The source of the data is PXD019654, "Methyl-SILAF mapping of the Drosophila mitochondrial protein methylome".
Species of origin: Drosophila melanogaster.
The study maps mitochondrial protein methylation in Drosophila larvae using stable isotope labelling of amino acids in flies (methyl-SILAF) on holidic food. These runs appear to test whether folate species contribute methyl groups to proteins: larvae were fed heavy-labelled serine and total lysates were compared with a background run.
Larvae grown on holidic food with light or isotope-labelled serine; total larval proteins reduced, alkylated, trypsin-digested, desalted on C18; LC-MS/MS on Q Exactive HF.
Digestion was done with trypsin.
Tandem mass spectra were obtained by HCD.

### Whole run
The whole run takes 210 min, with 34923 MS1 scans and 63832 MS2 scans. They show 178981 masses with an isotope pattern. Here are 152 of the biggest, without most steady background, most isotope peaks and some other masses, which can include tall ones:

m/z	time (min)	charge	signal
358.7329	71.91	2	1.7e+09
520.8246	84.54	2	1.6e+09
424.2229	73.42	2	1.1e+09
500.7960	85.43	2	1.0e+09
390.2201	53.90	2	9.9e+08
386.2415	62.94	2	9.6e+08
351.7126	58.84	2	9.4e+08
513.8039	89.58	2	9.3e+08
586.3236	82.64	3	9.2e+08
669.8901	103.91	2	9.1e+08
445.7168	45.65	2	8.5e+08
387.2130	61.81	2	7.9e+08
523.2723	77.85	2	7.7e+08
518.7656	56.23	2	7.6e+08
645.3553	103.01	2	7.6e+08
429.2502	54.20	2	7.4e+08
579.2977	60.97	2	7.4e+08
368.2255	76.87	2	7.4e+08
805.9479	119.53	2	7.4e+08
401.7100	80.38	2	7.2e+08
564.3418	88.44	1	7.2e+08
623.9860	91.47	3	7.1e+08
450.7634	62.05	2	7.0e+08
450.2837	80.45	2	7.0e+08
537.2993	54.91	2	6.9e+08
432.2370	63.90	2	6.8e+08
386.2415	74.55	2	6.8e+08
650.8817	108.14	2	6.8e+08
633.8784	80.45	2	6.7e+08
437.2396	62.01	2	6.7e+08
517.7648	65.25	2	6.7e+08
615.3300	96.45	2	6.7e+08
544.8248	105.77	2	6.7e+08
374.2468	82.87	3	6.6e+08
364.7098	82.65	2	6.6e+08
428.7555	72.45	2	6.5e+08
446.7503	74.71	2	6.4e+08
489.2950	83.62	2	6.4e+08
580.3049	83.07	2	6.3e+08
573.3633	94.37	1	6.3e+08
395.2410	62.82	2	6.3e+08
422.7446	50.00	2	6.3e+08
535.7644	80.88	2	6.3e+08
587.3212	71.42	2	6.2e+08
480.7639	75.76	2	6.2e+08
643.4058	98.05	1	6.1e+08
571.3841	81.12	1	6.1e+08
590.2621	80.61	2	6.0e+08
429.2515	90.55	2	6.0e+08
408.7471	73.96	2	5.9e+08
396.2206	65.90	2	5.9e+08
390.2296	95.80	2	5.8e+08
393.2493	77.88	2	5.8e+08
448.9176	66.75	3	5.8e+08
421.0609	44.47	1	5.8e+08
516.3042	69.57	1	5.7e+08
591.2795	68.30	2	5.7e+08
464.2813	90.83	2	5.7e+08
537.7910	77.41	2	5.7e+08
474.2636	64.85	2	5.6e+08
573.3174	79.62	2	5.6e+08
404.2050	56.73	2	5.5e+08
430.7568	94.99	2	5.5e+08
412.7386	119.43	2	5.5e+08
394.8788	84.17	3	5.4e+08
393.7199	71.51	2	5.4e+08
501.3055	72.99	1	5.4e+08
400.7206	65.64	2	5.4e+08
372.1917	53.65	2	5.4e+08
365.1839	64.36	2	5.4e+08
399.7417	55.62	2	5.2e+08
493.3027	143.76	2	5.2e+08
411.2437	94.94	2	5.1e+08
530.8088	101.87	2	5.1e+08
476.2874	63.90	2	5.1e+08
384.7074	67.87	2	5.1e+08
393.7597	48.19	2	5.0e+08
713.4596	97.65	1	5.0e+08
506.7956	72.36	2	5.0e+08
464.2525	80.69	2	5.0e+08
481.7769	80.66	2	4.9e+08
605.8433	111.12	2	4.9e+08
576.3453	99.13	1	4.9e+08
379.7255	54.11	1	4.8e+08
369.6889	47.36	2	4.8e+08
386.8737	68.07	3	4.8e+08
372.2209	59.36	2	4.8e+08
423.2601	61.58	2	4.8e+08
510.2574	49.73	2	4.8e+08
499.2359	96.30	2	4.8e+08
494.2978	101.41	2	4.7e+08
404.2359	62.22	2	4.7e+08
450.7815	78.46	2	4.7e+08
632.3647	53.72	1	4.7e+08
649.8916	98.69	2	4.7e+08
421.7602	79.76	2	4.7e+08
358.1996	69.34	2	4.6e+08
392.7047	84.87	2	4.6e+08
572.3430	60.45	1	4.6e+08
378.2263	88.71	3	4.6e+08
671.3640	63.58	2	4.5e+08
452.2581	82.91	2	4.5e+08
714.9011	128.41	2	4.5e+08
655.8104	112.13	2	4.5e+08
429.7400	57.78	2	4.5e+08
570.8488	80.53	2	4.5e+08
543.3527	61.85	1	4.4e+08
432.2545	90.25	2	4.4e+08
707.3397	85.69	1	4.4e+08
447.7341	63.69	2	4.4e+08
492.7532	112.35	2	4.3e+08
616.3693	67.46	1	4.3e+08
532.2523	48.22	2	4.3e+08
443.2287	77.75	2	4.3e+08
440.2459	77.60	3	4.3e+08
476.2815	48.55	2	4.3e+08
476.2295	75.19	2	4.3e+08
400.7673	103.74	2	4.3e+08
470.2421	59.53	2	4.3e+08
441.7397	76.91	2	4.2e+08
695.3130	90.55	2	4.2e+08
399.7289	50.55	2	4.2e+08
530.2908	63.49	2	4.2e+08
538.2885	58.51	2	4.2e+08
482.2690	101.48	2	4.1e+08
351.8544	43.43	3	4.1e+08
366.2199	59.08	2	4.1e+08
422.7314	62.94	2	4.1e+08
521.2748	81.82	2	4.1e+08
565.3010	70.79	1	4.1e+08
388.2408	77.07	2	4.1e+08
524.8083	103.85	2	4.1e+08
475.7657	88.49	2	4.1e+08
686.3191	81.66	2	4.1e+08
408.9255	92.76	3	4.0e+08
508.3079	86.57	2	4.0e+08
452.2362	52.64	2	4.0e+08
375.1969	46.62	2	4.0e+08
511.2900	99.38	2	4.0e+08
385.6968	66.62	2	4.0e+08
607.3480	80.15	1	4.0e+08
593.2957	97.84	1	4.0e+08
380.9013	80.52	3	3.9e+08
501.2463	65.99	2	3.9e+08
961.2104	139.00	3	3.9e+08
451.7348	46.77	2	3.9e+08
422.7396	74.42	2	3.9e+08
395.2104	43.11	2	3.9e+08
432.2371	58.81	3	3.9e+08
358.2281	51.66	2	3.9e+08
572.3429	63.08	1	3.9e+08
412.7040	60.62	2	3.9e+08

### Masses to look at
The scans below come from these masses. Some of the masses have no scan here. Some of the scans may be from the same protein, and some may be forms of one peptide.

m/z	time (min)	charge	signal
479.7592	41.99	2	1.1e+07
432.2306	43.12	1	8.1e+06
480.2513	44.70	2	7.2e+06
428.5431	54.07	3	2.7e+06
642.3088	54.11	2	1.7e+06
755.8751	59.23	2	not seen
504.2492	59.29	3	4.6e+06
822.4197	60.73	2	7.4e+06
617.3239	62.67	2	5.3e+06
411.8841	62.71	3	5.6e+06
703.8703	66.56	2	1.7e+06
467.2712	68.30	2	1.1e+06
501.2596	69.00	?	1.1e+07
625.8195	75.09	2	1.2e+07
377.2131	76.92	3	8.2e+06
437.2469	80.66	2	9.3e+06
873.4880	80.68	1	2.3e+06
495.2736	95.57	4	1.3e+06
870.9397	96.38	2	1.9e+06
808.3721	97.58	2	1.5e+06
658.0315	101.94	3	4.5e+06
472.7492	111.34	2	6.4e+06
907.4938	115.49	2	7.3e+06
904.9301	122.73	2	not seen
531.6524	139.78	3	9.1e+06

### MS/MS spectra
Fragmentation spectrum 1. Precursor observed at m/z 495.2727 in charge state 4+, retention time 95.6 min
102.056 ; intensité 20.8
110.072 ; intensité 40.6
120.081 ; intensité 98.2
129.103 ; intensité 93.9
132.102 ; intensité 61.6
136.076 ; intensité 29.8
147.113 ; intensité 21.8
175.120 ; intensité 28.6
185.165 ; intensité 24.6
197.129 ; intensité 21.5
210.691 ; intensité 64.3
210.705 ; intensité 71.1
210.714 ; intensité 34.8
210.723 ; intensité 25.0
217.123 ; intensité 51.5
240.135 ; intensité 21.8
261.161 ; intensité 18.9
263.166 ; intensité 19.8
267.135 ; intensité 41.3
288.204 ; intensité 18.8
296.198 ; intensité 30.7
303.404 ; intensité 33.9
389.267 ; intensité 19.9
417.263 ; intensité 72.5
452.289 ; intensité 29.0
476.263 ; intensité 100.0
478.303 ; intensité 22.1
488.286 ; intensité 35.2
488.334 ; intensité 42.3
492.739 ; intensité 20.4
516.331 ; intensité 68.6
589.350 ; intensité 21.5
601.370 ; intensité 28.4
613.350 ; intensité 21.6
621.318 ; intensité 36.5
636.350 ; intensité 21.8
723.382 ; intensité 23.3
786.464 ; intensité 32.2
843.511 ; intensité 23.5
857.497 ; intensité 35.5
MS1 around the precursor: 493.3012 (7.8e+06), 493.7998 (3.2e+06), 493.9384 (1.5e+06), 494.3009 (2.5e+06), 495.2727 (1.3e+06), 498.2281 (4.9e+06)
Hits:
#1 RFIVPTDSSQEKIPFGR selected as M+1 | fairly high, 90%
Protein: GM01519p (Pld3, Q9VIF2)
Ions assigned: 102.06 E immonium | 120.08 F immonium | 175.12 y1 | 389.27 a3 | 417.26 b3 | 476.26 y4 | 488.33 a4 | 516.33 b4 | 589.35 y5

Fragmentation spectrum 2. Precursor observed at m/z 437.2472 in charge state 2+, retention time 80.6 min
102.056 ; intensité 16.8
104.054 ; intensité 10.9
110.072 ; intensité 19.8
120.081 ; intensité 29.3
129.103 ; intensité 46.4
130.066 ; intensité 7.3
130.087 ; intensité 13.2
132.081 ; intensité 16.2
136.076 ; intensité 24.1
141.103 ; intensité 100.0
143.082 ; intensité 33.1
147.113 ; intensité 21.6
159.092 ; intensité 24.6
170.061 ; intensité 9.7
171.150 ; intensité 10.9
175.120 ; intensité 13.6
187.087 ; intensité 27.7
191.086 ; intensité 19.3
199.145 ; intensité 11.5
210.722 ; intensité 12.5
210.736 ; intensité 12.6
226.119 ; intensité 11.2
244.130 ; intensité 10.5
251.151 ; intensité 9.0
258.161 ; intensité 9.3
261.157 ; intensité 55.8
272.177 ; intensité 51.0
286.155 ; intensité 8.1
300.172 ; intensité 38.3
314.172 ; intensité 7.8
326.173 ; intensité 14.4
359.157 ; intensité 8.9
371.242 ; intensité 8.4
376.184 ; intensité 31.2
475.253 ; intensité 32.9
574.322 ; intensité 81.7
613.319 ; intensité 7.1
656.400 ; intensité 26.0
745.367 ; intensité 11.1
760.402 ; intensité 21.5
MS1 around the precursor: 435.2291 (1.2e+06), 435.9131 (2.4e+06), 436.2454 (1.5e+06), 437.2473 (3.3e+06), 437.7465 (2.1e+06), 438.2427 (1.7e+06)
Hits:
#1 LWVVDNK | high, 99%
Protein: GM01519p (Pld3, Q9VIF2)
Ions assigned: 129.10 y1-18 | 130.09 y1-17 | 147.11 y1 | 159.09 W immonium | 171.15 internal-VV-28 | 199.15 internal-VV | 244.13 y2-17 | 258.16 internal-WV-28 | 261.16 y2 | 272.18 a2 | 286.16 internal-WV | 300.17 b2 | 314.17 internal-VVD | 359.16 y3-17 | 371.24 a3 | 376.18 y3 | 475.25 y4 | 574.32 y5 | 760.40 y6

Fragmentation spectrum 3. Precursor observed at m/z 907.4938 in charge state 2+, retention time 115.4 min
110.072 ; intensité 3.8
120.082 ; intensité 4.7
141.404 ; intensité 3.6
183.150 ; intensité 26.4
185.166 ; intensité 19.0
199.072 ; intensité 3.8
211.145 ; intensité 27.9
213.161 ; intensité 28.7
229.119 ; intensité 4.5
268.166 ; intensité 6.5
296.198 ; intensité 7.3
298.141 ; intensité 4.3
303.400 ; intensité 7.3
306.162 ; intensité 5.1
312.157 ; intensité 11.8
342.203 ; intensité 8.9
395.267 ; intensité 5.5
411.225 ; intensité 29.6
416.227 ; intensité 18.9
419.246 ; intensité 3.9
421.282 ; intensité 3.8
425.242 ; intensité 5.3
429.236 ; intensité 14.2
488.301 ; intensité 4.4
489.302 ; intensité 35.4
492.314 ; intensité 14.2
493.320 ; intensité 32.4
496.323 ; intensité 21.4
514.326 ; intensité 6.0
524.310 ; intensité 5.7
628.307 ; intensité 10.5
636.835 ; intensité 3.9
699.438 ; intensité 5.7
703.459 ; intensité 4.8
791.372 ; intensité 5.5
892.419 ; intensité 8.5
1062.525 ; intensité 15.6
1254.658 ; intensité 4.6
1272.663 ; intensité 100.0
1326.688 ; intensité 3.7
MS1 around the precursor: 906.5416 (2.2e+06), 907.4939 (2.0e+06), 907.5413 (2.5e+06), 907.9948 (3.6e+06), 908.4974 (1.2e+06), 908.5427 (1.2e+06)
Hits:
#1 LVESIPIGLTYPDGSPR | high, 99%
Protein: GM01519p (Pld3, Q9VIF2)
Ions assigned: 183.15 internal-IP-28 | 185.17 a2 | 211.15 internal-IP | 213.16 b2 | 229.12 internal-VE | 268.17 internal-PIG | 342.20 b3 | 411.23 b4-18 | 416.23 y4 | 429.24 b4 | 524.31 b5-18 | 628.31 y6 | 636.84 y12^2+ | 791.37 y7 | 892.42 y8 | 1062.53 y10 | 1254.66 y12-18 | 1272.66 y12

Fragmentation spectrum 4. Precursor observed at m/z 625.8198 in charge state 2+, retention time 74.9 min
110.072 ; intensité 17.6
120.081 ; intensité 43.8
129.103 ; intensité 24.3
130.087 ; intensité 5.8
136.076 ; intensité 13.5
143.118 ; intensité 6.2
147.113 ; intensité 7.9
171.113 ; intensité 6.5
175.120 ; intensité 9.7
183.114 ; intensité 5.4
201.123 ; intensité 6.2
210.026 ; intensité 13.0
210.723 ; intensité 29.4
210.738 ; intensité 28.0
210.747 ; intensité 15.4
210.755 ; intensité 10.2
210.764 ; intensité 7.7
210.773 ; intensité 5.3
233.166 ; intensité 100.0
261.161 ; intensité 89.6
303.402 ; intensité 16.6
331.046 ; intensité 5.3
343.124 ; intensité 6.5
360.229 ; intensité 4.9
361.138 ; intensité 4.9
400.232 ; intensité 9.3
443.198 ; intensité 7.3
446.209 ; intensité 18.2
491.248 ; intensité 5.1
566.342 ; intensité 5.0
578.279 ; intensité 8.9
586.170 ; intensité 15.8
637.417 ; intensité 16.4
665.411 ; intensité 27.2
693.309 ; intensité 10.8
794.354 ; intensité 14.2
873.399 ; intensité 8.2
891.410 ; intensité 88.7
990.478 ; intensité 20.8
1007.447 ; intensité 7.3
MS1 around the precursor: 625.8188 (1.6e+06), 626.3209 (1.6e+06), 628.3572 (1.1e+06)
Hits:
#1 FIVPTDSSQEK | high, 99%
Protein: GM01519p (Pld3, Q9VIF2)
Ions assigned: 120.08 F immonium | 129.10 y1-18 | 130.09 y1-17 | 147.11 y1 | 233.17 a2 | 261.16 b2 | 360.23 b3 | 446.21 y8^2+ | 491.25 y4 | 578.28 y5 | 693.31 y6 | 794.35 y7 | 873.40 y8-18 | 891.41 y8 | 990.48 y9

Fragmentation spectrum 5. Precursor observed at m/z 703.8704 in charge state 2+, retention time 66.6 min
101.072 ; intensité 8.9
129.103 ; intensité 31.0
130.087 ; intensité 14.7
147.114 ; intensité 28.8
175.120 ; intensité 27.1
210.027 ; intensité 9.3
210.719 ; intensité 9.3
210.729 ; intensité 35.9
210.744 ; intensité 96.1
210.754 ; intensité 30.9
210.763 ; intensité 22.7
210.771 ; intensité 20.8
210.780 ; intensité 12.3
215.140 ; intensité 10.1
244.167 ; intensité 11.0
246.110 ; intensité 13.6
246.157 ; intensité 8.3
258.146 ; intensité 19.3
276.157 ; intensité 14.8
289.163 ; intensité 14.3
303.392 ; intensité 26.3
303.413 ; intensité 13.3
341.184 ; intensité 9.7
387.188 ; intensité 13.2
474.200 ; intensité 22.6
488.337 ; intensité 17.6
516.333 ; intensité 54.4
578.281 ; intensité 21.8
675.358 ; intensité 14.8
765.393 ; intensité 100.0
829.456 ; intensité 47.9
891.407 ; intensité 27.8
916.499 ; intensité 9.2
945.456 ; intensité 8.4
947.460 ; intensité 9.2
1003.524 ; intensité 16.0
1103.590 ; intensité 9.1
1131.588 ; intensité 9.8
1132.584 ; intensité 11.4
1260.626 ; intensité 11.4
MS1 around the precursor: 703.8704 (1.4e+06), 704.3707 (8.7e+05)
Against scan 4, this peptide measures about 156.10 Da heavier. Recurring here: scan 4's y1, y5 and y8. Shifted by that mass: that scan's b3 to 516.33 (b4 here).
Hits:
#1 RFIVPTDSSQEK | high, 99%
Protein: GM01519p (Pld3, Q9VIF2)
Ions assigned: 101.07 Q immonium | 129.10 y1-18 | 130.09 y1-17 | 147.11 y1 | 258.15 y2-18 | 276.16 y2 | 387.19 y3-17 | 488.34 a4 | 516.33 b4 | 578.28 y5 | 829.46 b7 | 891.41 y8 | 916.50 b8 | 1003.52 b9 | 1103.59 a10 | 1131.59 b10 | 1132.58 b10 isotope | 1260.63 b11

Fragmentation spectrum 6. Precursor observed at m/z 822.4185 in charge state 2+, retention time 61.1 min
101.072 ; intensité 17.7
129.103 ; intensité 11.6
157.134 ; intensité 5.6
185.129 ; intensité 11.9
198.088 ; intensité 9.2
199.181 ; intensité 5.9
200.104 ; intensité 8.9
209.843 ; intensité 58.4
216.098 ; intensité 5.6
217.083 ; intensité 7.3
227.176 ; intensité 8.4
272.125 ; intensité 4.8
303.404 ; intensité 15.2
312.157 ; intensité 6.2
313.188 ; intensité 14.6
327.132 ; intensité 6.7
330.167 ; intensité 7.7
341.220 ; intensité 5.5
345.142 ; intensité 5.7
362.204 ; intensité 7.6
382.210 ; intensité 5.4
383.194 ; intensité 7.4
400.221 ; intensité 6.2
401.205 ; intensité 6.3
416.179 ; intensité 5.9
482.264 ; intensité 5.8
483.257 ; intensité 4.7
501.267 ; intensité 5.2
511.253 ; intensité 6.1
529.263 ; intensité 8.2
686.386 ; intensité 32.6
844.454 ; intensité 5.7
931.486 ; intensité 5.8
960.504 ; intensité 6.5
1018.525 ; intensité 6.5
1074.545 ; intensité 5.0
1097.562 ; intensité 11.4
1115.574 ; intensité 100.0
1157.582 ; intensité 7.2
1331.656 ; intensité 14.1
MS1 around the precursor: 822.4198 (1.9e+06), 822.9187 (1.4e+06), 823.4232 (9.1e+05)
Hits:
#1 IAQSEPSSGTPNLNTK | high, 99%
Protein: GM01519p (Pld3, Q9VIF2)
Ions assigned: 101.07 Q immonium | 129.10 y1-18 | 157.13 a2 | 185.13 b2 | 198.09 internal-QS-18 | 200.10 internal-AQ | 216.10 internal-QS | 217.08 internal-SE | 272.13 internal-PSS | 313.19 b3 | 327.13 internal-QSE-18 | 345.14 internal-QSE | 362.20 y3 | 382.21 b4-18 | 383.19 b4-17 | 400.22 b4 | 416.18 internal-AQSE | 501.27 a5 | 511.25 b5-18 | 529.26 b5 | 686.39 y6 | 844.45 y8 | 931.49 y9 | 1018.53 y10 | 1097.56 y11-18 | 1115.57 y11 | 1331.66 y13

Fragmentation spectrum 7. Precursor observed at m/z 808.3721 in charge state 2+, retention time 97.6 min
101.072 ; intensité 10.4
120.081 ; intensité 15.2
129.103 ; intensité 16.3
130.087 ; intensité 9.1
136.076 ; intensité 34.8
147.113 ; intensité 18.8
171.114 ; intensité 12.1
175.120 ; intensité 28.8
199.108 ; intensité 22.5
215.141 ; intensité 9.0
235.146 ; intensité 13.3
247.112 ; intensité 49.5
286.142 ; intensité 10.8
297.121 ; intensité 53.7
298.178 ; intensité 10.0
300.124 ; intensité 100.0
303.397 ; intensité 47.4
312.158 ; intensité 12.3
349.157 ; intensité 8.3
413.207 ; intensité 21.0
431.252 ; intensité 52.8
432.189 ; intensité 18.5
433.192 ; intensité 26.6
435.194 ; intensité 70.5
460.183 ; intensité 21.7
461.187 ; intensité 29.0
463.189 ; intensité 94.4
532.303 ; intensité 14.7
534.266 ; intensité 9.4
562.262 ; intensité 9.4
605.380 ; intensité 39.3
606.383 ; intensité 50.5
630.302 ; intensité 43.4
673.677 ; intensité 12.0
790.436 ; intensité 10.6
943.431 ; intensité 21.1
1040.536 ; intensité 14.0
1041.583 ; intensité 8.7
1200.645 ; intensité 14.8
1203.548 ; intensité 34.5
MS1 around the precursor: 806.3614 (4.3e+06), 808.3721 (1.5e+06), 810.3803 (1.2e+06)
Hits:
#1 TPVDPYPTDPWGDR | medium, 80%
Protein: acid phosphatase (Acph-1, Q8I0P9), if the peptide is right
Ions assigned: 136.08 Y immonium | 171.11 a2 | 175.12 y1 | 199.11 b2 | 298.18 b3 | 312.16 internal-PVD | 413.21 b4 | 630.30 y5 | 943.43 y8 | 1203.55 y10

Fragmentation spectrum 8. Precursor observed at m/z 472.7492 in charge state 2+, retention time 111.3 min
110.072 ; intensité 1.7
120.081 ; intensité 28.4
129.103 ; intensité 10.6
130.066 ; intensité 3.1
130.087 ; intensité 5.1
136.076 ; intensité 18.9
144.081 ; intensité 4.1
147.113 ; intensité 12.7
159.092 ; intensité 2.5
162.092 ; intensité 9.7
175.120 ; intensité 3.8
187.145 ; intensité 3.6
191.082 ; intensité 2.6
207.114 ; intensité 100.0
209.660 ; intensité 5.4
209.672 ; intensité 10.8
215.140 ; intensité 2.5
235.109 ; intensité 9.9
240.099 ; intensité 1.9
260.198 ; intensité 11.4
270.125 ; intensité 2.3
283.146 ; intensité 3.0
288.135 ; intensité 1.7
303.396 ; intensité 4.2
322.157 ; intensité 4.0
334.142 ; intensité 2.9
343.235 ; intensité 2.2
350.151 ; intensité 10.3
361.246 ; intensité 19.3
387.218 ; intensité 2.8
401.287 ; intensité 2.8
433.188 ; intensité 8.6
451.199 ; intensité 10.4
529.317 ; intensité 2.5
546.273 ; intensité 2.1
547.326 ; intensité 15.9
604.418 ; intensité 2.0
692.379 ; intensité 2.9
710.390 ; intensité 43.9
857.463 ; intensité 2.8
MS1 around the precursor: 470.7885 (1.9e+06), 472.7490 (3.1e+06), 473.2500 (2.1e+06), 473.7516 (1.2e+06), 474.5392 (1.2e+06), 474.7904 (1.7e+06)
Hits:
#1 SFYWTLK | high, 99%
Protein: GM01519p (Pld3, Q9VIF2)
Ions assigned: 120.08 F immonium | 129.10 y1-18 | 130.09 y1-17 | 136.08 Y immonium | 147.11 y1 | 159.09 W immonium | 187.15 internal-TL-28 | 207.11 a2 | 215.14 internal-TL | 235.11 b2 | 260.20 y2 | 270.13 internal-WT-18 | 288.14 internal-WT | 322.16 internal-YW-28 | 343.24 y3-18 | 350.15 internal-YW | 361.25 y3 | 433.19 internal-YWT-18 | 451.20 internal-YWT | 529.32 y4-18 | 547.33 y4 | 692.38 y5-18 | 710.39 y5 | 857.46 y6

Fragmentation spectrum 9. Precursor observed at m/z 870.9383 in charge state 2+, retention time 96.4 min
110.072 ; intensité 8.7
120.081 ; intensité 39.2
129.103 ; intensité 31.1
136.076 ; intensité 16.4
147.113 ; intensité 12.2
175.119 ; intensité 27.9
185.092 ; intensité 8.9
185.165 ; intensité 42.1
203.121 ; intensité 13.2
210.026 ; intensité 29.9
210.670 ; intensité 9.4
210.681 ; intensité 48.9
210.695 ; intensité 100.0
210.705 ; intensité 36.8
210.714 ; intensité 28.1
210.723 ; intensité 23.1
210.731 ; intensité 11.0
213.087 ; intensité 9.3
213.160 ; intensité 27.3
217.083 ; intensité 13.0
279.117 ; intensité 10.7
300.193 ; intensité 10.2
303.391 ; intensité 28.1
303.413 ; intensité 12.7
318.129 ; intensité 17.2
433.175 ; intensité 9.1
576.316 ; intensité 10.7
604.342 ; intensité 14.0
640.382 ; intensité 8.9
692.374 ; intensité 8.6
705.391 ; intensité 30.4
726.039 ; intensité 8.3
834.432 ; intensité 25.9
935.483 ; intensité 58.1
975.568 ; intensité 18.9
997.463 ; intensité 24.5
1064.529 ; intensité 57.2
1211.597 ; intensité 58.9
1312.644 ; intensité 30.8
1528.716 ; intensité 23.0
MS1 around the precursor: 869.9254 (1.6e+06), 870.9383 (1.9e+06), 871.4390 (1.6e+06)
Hits:
#1 VLSETFETETTNTLR | high, 99%
Protein: GM01519p (Pld3, Q9VIF2)
Ions assigned: 120.08 F immonium | 175.12 y1 | 185.17 a2 | 213.16 b2 | 217.08 internal-SE | 300.19 b3 | 318.13 internal-SET | 604.34 y5 | 705.39 y6 | 834.43 y7 | 935.48 y8 | 1064.53 y9 | 1211.60 y10 | 1312.64 y11 | 1528.72 y13

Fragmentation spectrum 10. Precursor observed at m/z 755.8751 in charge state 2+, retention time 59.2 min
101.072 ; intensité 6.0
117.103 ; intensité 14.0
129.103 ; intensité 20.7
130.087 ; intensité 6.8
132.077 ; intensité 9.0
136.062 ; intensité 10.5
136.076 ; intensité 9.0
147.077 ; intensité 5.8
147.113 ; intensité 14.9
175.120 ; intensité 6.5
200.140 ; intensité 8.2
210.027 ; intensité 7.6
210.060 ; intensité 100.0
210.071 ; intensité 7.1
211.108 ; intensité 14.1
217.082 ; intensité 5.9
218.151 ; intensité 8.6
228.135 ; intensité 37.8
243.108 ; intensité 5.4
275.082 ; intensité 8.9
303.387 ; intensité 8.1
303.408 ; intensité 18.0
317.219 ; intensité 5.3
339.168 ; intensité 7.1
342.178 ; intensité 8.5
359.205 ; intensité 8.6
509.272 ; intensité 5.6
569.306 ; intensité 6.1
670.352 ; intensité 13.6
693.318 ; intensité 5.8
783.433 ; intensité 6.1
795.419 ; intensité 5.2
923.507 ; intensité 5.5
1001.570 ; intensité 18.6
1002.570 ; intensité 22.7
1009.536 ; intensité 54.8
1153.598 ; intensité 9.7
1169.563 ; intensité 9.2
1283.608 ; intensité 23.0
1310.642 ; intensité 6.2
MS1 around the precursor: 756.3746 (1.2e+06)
Hits:
#1 VQNC[Carbamidomethyl]PELTHDVAK | high, 99%
Protein: GM01519p (Pld3, Q9VIF2)
Ions assigned: 101.07 Q immonium | 129.10 y1-18 | 130.09 y1-17 | 147.11 y1 | 200.14 a2 | 211.11 b2-17 | 218.15 y2 | 228.14 b2 | 317.22 y3 | 342.18 b3 | 569.31 y5 | 670.35 y6 | 693.32 internal-PELTHD | 783.43 y7 | 1009.54 y9 | 1169.56 y10 | 1283.61 y11

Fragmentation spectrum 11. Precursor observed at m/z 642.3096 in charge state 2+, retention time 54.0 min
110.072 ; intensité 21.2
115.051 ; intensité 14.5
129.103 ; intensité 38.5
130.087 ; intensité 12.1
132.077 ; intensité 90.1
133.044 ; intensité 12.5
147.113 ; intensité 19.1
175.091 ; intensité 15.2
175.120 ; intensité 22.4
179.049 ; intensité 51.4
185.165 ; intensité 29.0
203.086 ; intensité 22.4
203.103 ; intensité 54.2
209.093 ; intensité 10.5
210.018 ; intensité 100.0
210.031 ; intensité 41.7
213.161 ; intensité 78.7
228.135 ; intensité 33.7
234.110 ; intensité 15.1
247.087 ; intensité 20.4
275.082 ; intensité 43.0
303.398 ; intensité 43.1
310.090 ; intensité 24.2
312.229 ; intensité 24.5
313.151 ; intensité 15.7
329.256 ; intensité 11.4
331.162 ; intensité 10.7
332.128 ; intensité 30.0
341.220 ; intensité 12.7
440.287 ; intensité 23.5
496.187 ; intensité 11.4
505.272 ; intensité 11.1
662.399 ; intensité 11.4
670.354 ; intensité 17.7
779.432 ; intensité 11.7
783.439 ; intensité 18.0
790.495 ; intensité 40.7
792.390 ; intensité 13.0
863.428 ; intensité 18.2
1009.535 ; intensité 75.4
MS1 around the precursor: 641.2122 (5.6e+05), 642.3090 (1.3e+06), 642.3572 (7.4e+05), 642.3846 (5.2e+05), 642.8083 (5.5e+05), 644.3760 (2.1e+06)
Against scan 10, this peptide measures about 227.13 Da lighter. Shared peaks include scan 10's y1, y6, y7 and y9.
Hits:
#1 NC[Carbamidomethyl]PELTHDVAK | fairly high, 85%
Protein: GM01519p (Pld3, Q9VIF2)
Ions assigned: 110.07 H immonium | 129.10 y1-18 | 130.09 y1-17 | 133.04 C(cam) immonium | 147.11 y1 | 247.09 a2 | 275.08 b2 | 505.27 y9^2+ | 670.35 y6 | 783.44 y7 | 1009.54 y9

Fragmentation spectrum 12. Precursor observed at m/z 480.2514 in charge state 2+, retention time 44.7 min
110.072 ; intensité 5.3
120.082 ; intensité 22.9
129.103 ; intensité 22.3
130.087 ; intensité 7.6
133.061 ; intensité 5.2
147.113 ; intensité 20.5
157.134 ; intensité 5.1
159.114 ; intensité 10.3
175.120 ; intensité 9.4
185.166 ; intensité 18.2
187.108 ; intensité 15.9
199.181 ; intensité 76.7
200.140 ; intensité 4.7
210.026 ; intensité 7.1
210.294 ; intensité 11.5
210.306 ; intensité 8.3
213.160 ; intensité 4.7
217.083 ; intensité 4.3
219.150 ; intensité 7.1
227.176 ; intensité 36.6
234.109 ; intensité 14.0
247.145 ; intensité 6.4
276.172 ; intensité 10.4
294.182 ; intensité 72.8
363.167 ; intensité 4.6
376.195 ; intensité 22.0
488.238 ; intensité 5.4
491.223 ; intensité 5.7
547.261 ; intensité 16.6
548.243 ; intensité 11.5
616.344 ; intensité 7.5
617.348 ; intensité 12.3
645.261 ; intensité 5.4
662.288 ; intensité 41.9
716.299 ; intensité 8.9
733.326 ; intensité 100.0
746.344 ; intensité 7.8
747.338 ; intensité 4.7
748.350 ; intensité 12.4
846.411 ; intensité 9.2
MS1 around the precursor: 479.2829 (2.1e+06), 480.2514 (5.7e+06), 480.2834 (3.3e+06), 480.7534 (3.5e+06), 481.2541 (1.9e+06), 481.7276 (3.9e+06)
Hits:
#1 LLANGN[Deamidated]GGSR | fairly high, 95%
Protein: GM01519p (Pld3, Q9VIF2)
Ions assigned: 175.12 y1 | 199.18 a2 | 227.18 b2 | 376.20 y4 | 491.22 y5 | 548.24 y6 | 645.26 y7-17 | 662.29 y7 | 716.30 y8-17 | 733.33 y8 | 846.41 y9

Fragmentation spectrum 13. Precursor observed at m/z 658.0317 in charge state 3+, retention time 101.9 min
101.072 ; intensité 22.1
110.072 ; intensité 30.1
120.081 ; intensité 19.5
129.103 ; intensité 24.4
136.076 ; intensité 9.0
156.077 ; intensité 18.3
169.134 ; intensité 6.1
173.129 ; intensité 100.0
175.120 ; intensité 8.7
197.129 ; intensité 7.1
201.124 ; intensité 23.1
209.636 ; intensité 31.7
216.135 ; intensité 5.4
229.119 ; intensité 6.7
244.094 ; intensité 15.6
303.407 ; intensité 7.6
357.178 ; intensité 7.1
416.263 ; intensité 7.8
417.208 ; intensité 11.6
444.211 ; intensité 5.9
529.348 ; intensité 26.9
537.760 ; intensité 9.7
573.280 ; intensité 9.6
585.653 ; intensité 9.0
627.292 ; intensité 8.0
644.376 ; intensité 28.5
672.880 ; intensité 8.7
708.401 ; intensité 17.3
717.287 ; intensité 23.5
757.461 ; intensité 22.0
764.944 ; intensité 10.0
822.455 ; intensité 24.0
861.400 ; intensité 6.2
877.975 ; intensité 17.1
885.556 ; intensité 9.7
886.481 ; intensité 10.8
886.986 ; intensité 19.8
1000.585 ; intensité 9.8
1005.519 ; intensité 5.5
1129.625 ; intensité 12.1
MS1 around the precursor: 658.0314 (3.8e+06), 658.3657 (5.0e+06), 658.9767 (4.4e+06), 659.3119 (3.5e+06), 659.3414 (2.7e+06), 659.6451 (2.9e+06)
Hits:
#1 SLQDLASKEDKIDIQIR | high, 99%
Protein: GM01519p (Pld3, Q9VIF2)
Ions assigned: 101.07 Q immonium | 173.13 a2 | 175.12 y1 | 201.12 b2 | 216.14 internal-SK | 229.12 internal-DL | 244.09 internal-QD | 357.18 internal-LQD | 416.26 y3 | 444.21 b4 | 529.35 y4 | 644.38 y5 | 672.88 y11^2+ | 708.40 y12^2+ | 757.46 y6 | 764.94 y13^2+ | 822.46 y14^2+ | 877.98 y15-17^2+ | 885.56 y7 | 886.48 y15^2+ | 886.99 y15^2+ isotope | 1000.59 y8 | 1129.63 y9

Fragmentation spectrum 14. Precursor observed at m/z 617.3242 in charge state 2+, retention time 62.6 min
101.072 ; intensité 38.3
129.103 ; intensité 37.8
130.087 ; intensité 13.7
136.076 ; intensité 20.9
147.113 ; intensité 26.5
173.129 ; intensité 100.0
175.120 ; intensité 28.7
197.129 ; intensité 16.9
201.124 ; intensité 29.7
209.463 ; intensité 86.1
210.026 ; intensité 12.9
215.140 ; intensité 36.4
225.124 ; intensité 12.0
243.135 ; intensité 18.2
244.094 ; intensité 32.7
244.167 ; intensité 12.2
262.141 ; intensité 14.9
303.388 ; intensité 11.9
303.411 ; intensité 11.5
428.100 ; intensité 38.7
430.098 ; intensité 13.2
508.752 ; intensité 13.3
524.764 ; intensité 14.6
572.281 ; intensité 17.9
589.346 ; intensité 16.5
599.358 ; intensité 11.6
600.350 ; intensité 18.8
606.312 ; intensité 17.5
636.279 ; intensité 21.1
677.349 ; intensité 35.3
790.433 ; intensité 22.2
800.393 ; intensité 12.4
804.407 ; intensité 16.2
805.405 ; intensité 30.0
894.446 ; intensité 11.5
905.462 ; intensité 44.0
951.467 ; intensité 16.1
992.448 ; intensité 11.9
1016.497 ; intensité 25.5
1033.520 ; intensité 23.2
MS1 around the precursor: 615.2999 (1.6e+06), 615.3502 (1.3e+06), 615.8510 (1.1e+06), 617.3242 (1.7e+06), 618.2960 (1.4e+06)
Relative to scan 13, the neutral mass is about 738.44 Da lighter. Shared peaks include that scan's b2. Moved by the same mass: scan 13's y7 to 147.11 (y1 here), y8 to 262.14 (y2 here).
Hits:
#1 SLQDLASKEDK | high, 99%
Protein: GM01519p (Pld3, Q9VIF2)
Ions assigned: 101.07 Q immonium | 129.10 y1-18 | 130.09 y1-17 | 147.11 y1 | 173.13 a2 | 201.12 b2 | 262.14 y2 | 508.75 y9-17^2+ | 606.31 y5 | 677.35 y6 | 790.43 y7 | 905.46 y8 | 1016.50 y9-17 | 1033.52 y9

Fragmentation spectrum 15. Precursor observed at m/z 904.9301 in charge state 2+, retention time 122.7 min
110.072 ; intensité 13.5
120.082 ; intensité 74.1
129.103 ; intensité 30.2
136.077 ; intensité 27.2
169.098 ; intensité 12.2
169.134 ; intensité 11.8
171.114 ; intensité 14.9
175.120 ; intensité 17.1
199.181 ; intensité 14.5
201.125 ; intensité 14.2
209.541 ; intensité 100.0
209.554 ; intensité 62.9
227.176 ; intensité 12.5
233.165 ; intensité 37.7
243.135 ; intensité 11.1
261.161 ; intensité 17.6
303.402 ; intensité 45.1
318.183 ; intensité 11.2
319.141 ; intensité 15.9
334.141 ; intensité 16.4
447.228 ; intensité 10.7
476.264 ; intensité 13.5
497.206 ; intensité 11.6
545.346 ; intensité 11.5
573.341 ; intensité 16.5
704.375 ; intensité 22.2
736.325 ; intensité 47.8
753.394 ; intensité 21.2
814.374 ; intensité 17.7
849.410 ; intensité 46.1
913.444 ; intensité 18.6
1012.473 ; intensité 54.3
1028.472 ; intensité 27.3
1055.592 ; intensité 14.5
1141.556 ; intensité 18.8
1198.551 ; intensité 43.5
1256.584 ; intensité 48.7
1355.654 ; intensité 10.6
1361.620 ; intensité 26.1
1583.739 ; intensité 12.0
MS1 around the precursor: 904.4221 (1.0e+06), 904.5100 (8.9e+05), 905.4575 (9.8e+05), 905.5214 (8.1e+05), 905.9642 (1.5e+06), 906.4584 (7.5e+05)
Hits:
#1 IFGEYWYLGNSESSR selected as M+1 | fairly high, 90%
Protein: GM01519p (Pld3, Q9VIF2)
Ions assigned: 120.08 F immonium | 136.08 Y immonium | 175.12 y1 | 233.17 a2 | 261.16 b2 | 318.18 b3 | 334.14 internal-FGE | 447.23 b4 | 497.21 internal-FGEY | 736.33 y7 | 849.41 y8 | 1012.47 y9 | 1198.55 y10 | 1361.62 y11

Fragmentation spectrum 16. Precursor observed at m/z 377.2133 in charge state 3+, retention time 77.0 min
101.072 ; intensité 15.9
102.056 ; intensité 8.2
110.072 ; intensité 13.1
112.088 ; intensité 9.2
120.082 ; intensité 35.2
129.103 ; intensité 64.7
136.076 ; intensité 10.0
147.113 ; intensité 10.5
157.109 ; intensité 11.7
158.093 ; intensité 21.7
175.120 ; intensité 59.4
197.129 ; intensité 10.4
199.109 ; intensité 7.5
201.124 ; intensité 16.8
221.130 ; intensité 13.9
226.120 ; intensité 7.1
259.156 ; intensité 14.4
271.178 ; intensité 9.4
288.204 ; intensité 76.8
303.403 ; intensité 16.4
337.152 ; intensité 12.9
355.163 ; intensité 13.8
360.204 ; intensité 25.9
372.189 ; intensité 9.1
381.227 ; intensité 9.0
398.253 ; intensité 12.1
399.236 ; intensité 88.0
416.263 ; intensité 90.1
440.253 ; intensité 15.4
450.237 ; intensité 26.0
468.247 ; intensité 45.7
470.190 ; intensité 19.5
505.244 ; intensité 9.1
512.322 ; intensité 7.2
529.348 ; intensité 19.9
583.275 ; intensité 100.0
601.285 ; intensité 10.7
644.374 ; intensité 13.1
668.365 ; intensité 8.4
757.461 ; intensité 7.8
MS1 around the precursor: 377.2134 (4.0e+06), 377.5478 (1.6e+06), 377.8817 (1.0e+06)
Relative to scan 13, the neutral mass is about 842.46 Da lighter. Recurring here: scan 13's y1, y3, y4, y5 and y6.
Hits:
#1 EDKIDIQIR | high, 99%
Protein: GM01519p (Pld3, Q9VIF2)
Ions assigned: 101.07 Q immonium | 102.06 a1 | 112.09 R-17 immonium | 157.11 y1-18 | 158.09 y1-17 | 175.12 y1 | 271.18 y2-17 | 288.20 y2 | 355.16 b3-18 | 398.25 y3-18 | 399.24 y3-17 | 416.26 y3 | 468.25 b4-18 | 512.32 y4-17 | 529.35 y4 | 583.28 b5-18 | 601.29 b5 | 644.37 y5 | 757.46 y6

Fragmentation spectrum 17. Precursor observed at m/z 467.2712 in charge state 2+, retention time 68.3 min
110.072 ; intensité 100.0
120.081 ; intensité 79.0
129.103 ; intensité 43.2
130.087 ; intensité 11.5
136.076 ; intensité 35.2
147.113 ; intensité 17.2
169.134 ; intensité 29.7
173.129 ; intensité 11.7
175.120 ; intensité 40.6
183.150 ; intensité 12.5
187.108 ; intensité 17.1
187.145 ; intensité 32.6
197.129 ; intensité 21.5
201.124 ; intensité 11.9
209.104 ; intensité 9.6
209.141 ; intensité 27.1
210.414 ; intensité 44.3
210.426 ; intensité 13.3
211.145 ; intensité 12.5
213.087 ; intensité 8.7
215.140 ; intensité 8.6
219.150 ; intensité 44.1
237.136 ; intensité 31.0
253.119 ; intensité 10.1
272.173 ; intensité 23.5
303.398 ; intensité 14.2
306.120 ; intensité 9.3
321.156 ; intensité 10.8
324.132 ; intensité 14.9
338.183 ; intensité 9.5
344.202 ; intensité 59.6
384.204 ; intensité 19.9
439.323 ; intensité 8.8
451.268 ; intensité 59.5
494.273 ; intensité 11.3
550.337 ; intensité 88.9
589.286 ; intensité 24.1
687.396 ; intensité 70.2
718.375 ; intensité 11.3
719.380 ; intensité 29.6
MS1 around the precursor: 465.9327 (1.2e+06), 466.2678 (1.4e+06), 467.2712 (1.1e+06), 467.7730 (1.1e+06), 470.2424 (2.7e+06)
Hits:
#1 FVHVIYR | high, 99%
Protein: acid phosphatase (Acph-1, Q8I0P9)
Ions assigned: 110.07 H immonium | 120.08 F immonium | 136.08 Y immonium | 175.12 y1 | 209.14 internal-VH-28 | 219.15 a2 | 237.14 internal-VH | 321.16 y2-17 | 338.18 y2 | 344.20 y5^2+ | 384.20 b3 | 451.27 y3 | 550.34 y4 | 687.40 y5

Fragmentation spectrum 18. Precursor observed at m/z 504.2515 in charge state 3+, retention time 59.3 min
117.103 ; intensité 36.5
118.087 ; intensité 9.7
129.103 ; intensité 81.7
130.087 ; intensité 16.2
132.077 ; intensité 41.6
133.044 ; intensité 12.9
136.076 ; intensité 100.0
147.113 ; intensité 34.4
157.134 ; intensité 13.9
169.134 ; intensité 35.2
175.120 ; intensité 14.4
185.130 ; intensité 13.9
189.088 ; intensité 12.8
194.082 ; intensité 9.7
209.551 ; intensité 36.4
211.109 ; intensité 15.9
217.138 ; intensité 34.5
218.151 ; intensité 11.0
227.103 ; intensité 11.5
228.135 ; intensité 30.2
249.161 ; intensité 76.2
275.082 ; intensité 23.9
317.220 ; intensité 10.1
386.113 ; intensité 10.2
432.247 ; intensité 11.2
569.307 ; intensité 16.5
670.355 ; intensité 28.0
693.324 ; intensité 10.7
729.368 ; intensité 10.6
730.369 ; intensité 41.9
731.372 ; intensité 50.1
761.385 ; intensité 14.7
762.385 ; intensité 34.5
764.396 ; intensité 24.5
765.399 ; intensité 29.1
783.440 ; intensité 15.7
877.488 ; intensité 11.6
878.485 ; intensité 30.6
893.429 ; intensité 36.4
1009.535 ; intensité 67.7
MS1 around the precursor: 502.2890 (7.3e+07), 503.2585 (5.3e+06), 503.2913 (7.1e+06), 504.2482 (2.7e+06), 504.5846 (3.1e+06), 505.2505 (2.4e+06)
The same neutral mass as scan 10, in a different charge state and at about the same time. Shared peaks include scan 10's b2, y1, y2, y3, y5, y6, y7 and y9.
Hits:
#1 VQNC[Carbamidomethyl]PELTHDVAK | high, 99%
Protein: GM01519p (Pld3, Q9VIF2)
Ions assigned: 129.10 y1-18 | 130.09 y1-17 | 133.04 C(cam) immonium | 147.11 y1 | 211.11 b2-17 | 218.15 y2 | 228.14 b2 | 317.22 y3 | 432.25 y4 | 569.31 y5 | 670.36 y6 | 693.32 internal-PELTHD | 783.44 y7 | 1009.54 y9

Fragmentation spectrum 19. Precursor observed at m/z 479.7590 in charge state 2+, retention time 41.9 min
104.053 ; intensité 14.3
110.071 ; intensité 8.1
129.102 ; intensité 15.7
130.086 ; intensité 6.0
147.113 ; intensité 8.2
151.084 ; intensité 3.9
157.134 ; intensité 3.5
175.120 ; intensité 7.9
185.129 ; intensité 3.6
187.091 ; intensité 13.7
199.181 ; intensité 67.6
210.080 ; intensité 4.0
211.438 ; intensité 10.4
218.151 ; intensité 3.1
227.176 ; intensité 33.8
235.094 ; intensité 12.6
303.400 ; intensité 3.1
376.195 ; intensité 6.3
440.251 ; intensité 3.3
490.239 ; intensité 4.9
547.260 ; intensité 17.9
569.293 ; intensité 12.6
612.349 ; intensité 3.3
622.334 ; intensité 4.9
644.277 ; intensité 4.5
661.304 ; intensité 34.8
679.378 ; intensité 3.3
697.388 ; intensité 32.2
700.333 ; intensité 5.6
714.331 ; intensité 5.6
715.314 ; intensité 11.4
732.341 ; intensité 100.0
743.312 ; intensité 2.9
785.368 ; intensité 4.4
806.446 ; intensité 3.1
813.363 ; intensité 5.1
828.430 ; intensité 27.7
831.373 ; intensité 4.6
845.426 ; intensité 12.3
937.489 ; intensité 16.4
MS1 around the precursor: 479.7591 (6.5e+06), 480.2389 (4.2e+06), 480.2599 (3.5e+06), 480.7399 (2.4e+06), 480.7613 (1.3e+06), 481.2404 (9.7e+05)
Relative to scan 12, the neutral mass is about 0.98 Da lighter. The peaks in common include scan 12's b2, y1 and y4. Shifted by that mass: that scan's y5 to 490.24, y6 to 547.26, y7 to 661.30, y8 to 732.34, y9 to 845.43.
Hits:
#1 LLANGNGGSR | high, 99%
Protein: GM01519p (Pld3, Q9VIF2)
Ions assigned: 157.13 internal-LA-28 | 175.12 y1 | 185.13 internal-LA | 199.18 a2 | 227.18 b2 | 376.20 y4 | 490.24 y5 | 547.26 y6 | 622.33 b7-18 | 644.28 y7-17 | 661.30 y7 | 714.33 y8-18 | 715.31 y8-17 | 732.34 y8 | 845.43 y9

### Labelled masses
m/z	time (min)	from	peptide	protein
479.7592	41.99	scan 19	LLANGNGGSR	Pld3
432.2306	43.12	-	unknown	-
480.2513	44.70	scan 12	LLANGN[Deamidated]GGSR	Pld3
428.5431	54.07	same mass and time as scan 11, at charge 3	NC[Carbamidomethyl]PELTHDVAK	Pld3
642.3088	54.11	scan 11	NC[Carbamidomethyl]PELTHDVAK	Pld3
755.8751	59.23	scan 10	VQNC[Carbamidomethyl]PELTHDVAK	Pld3
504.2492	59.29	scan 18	VQNC[Carbamidomethyl]PELTHDVAK	Pld3
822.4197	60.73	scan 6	IAQSEPSSGTPNLNTK	Pld3
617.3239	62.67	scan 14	SLQDLASKEDK	Pld3
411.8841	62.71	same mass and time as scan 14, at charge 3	SLQDLASKEDK	Pld3
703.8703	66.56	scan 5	RFIVPTDSSQEK	Pld3
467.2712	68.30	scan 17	FVHVIYR	Acph-1
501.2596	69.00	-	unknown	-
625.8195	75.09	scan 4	FIVPTDSSQEK	Pld3
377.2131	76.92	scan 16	EDKIDIQIR	Pld3
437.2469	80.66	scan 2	LWVVDNK	Pld3
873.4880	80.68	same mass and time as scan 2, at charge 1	LWVVDNK	Pld3
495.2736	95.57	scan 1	RFIVPTDSSQEKIPFGR selected as M+1	Pld3
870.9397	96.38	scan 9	VLSETFETETTNTLR	Pld3
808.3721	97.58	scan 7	TPVDPYPTDPWGDR (uncertain)	Acph-1, if the peptide is right
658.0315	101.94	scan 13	SLQDLASKEDKIDIQIR	Pld3
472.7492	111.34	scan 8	SFYWTLK	Pld3
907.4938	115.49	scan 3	LVESIPIGLTYPDGSPR	Pld3
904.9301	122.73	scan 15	IFGEYWYLGNSESSR selected as M+1	Pld3
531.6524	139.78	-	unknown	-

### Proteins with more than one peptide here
- Scans 1, 2, 3, 4, 5, 6, 8, 9, 10, 11, 12, 13, 14, 15, 16, 18 and 19: 15 peptides of GM01519p (Pld3, Q9VIF2). These scans cover residues 89-105, 128-134, 156-165, 173-188, 216-222, 246-273, 393-426 and 460-474 of its 494 residues.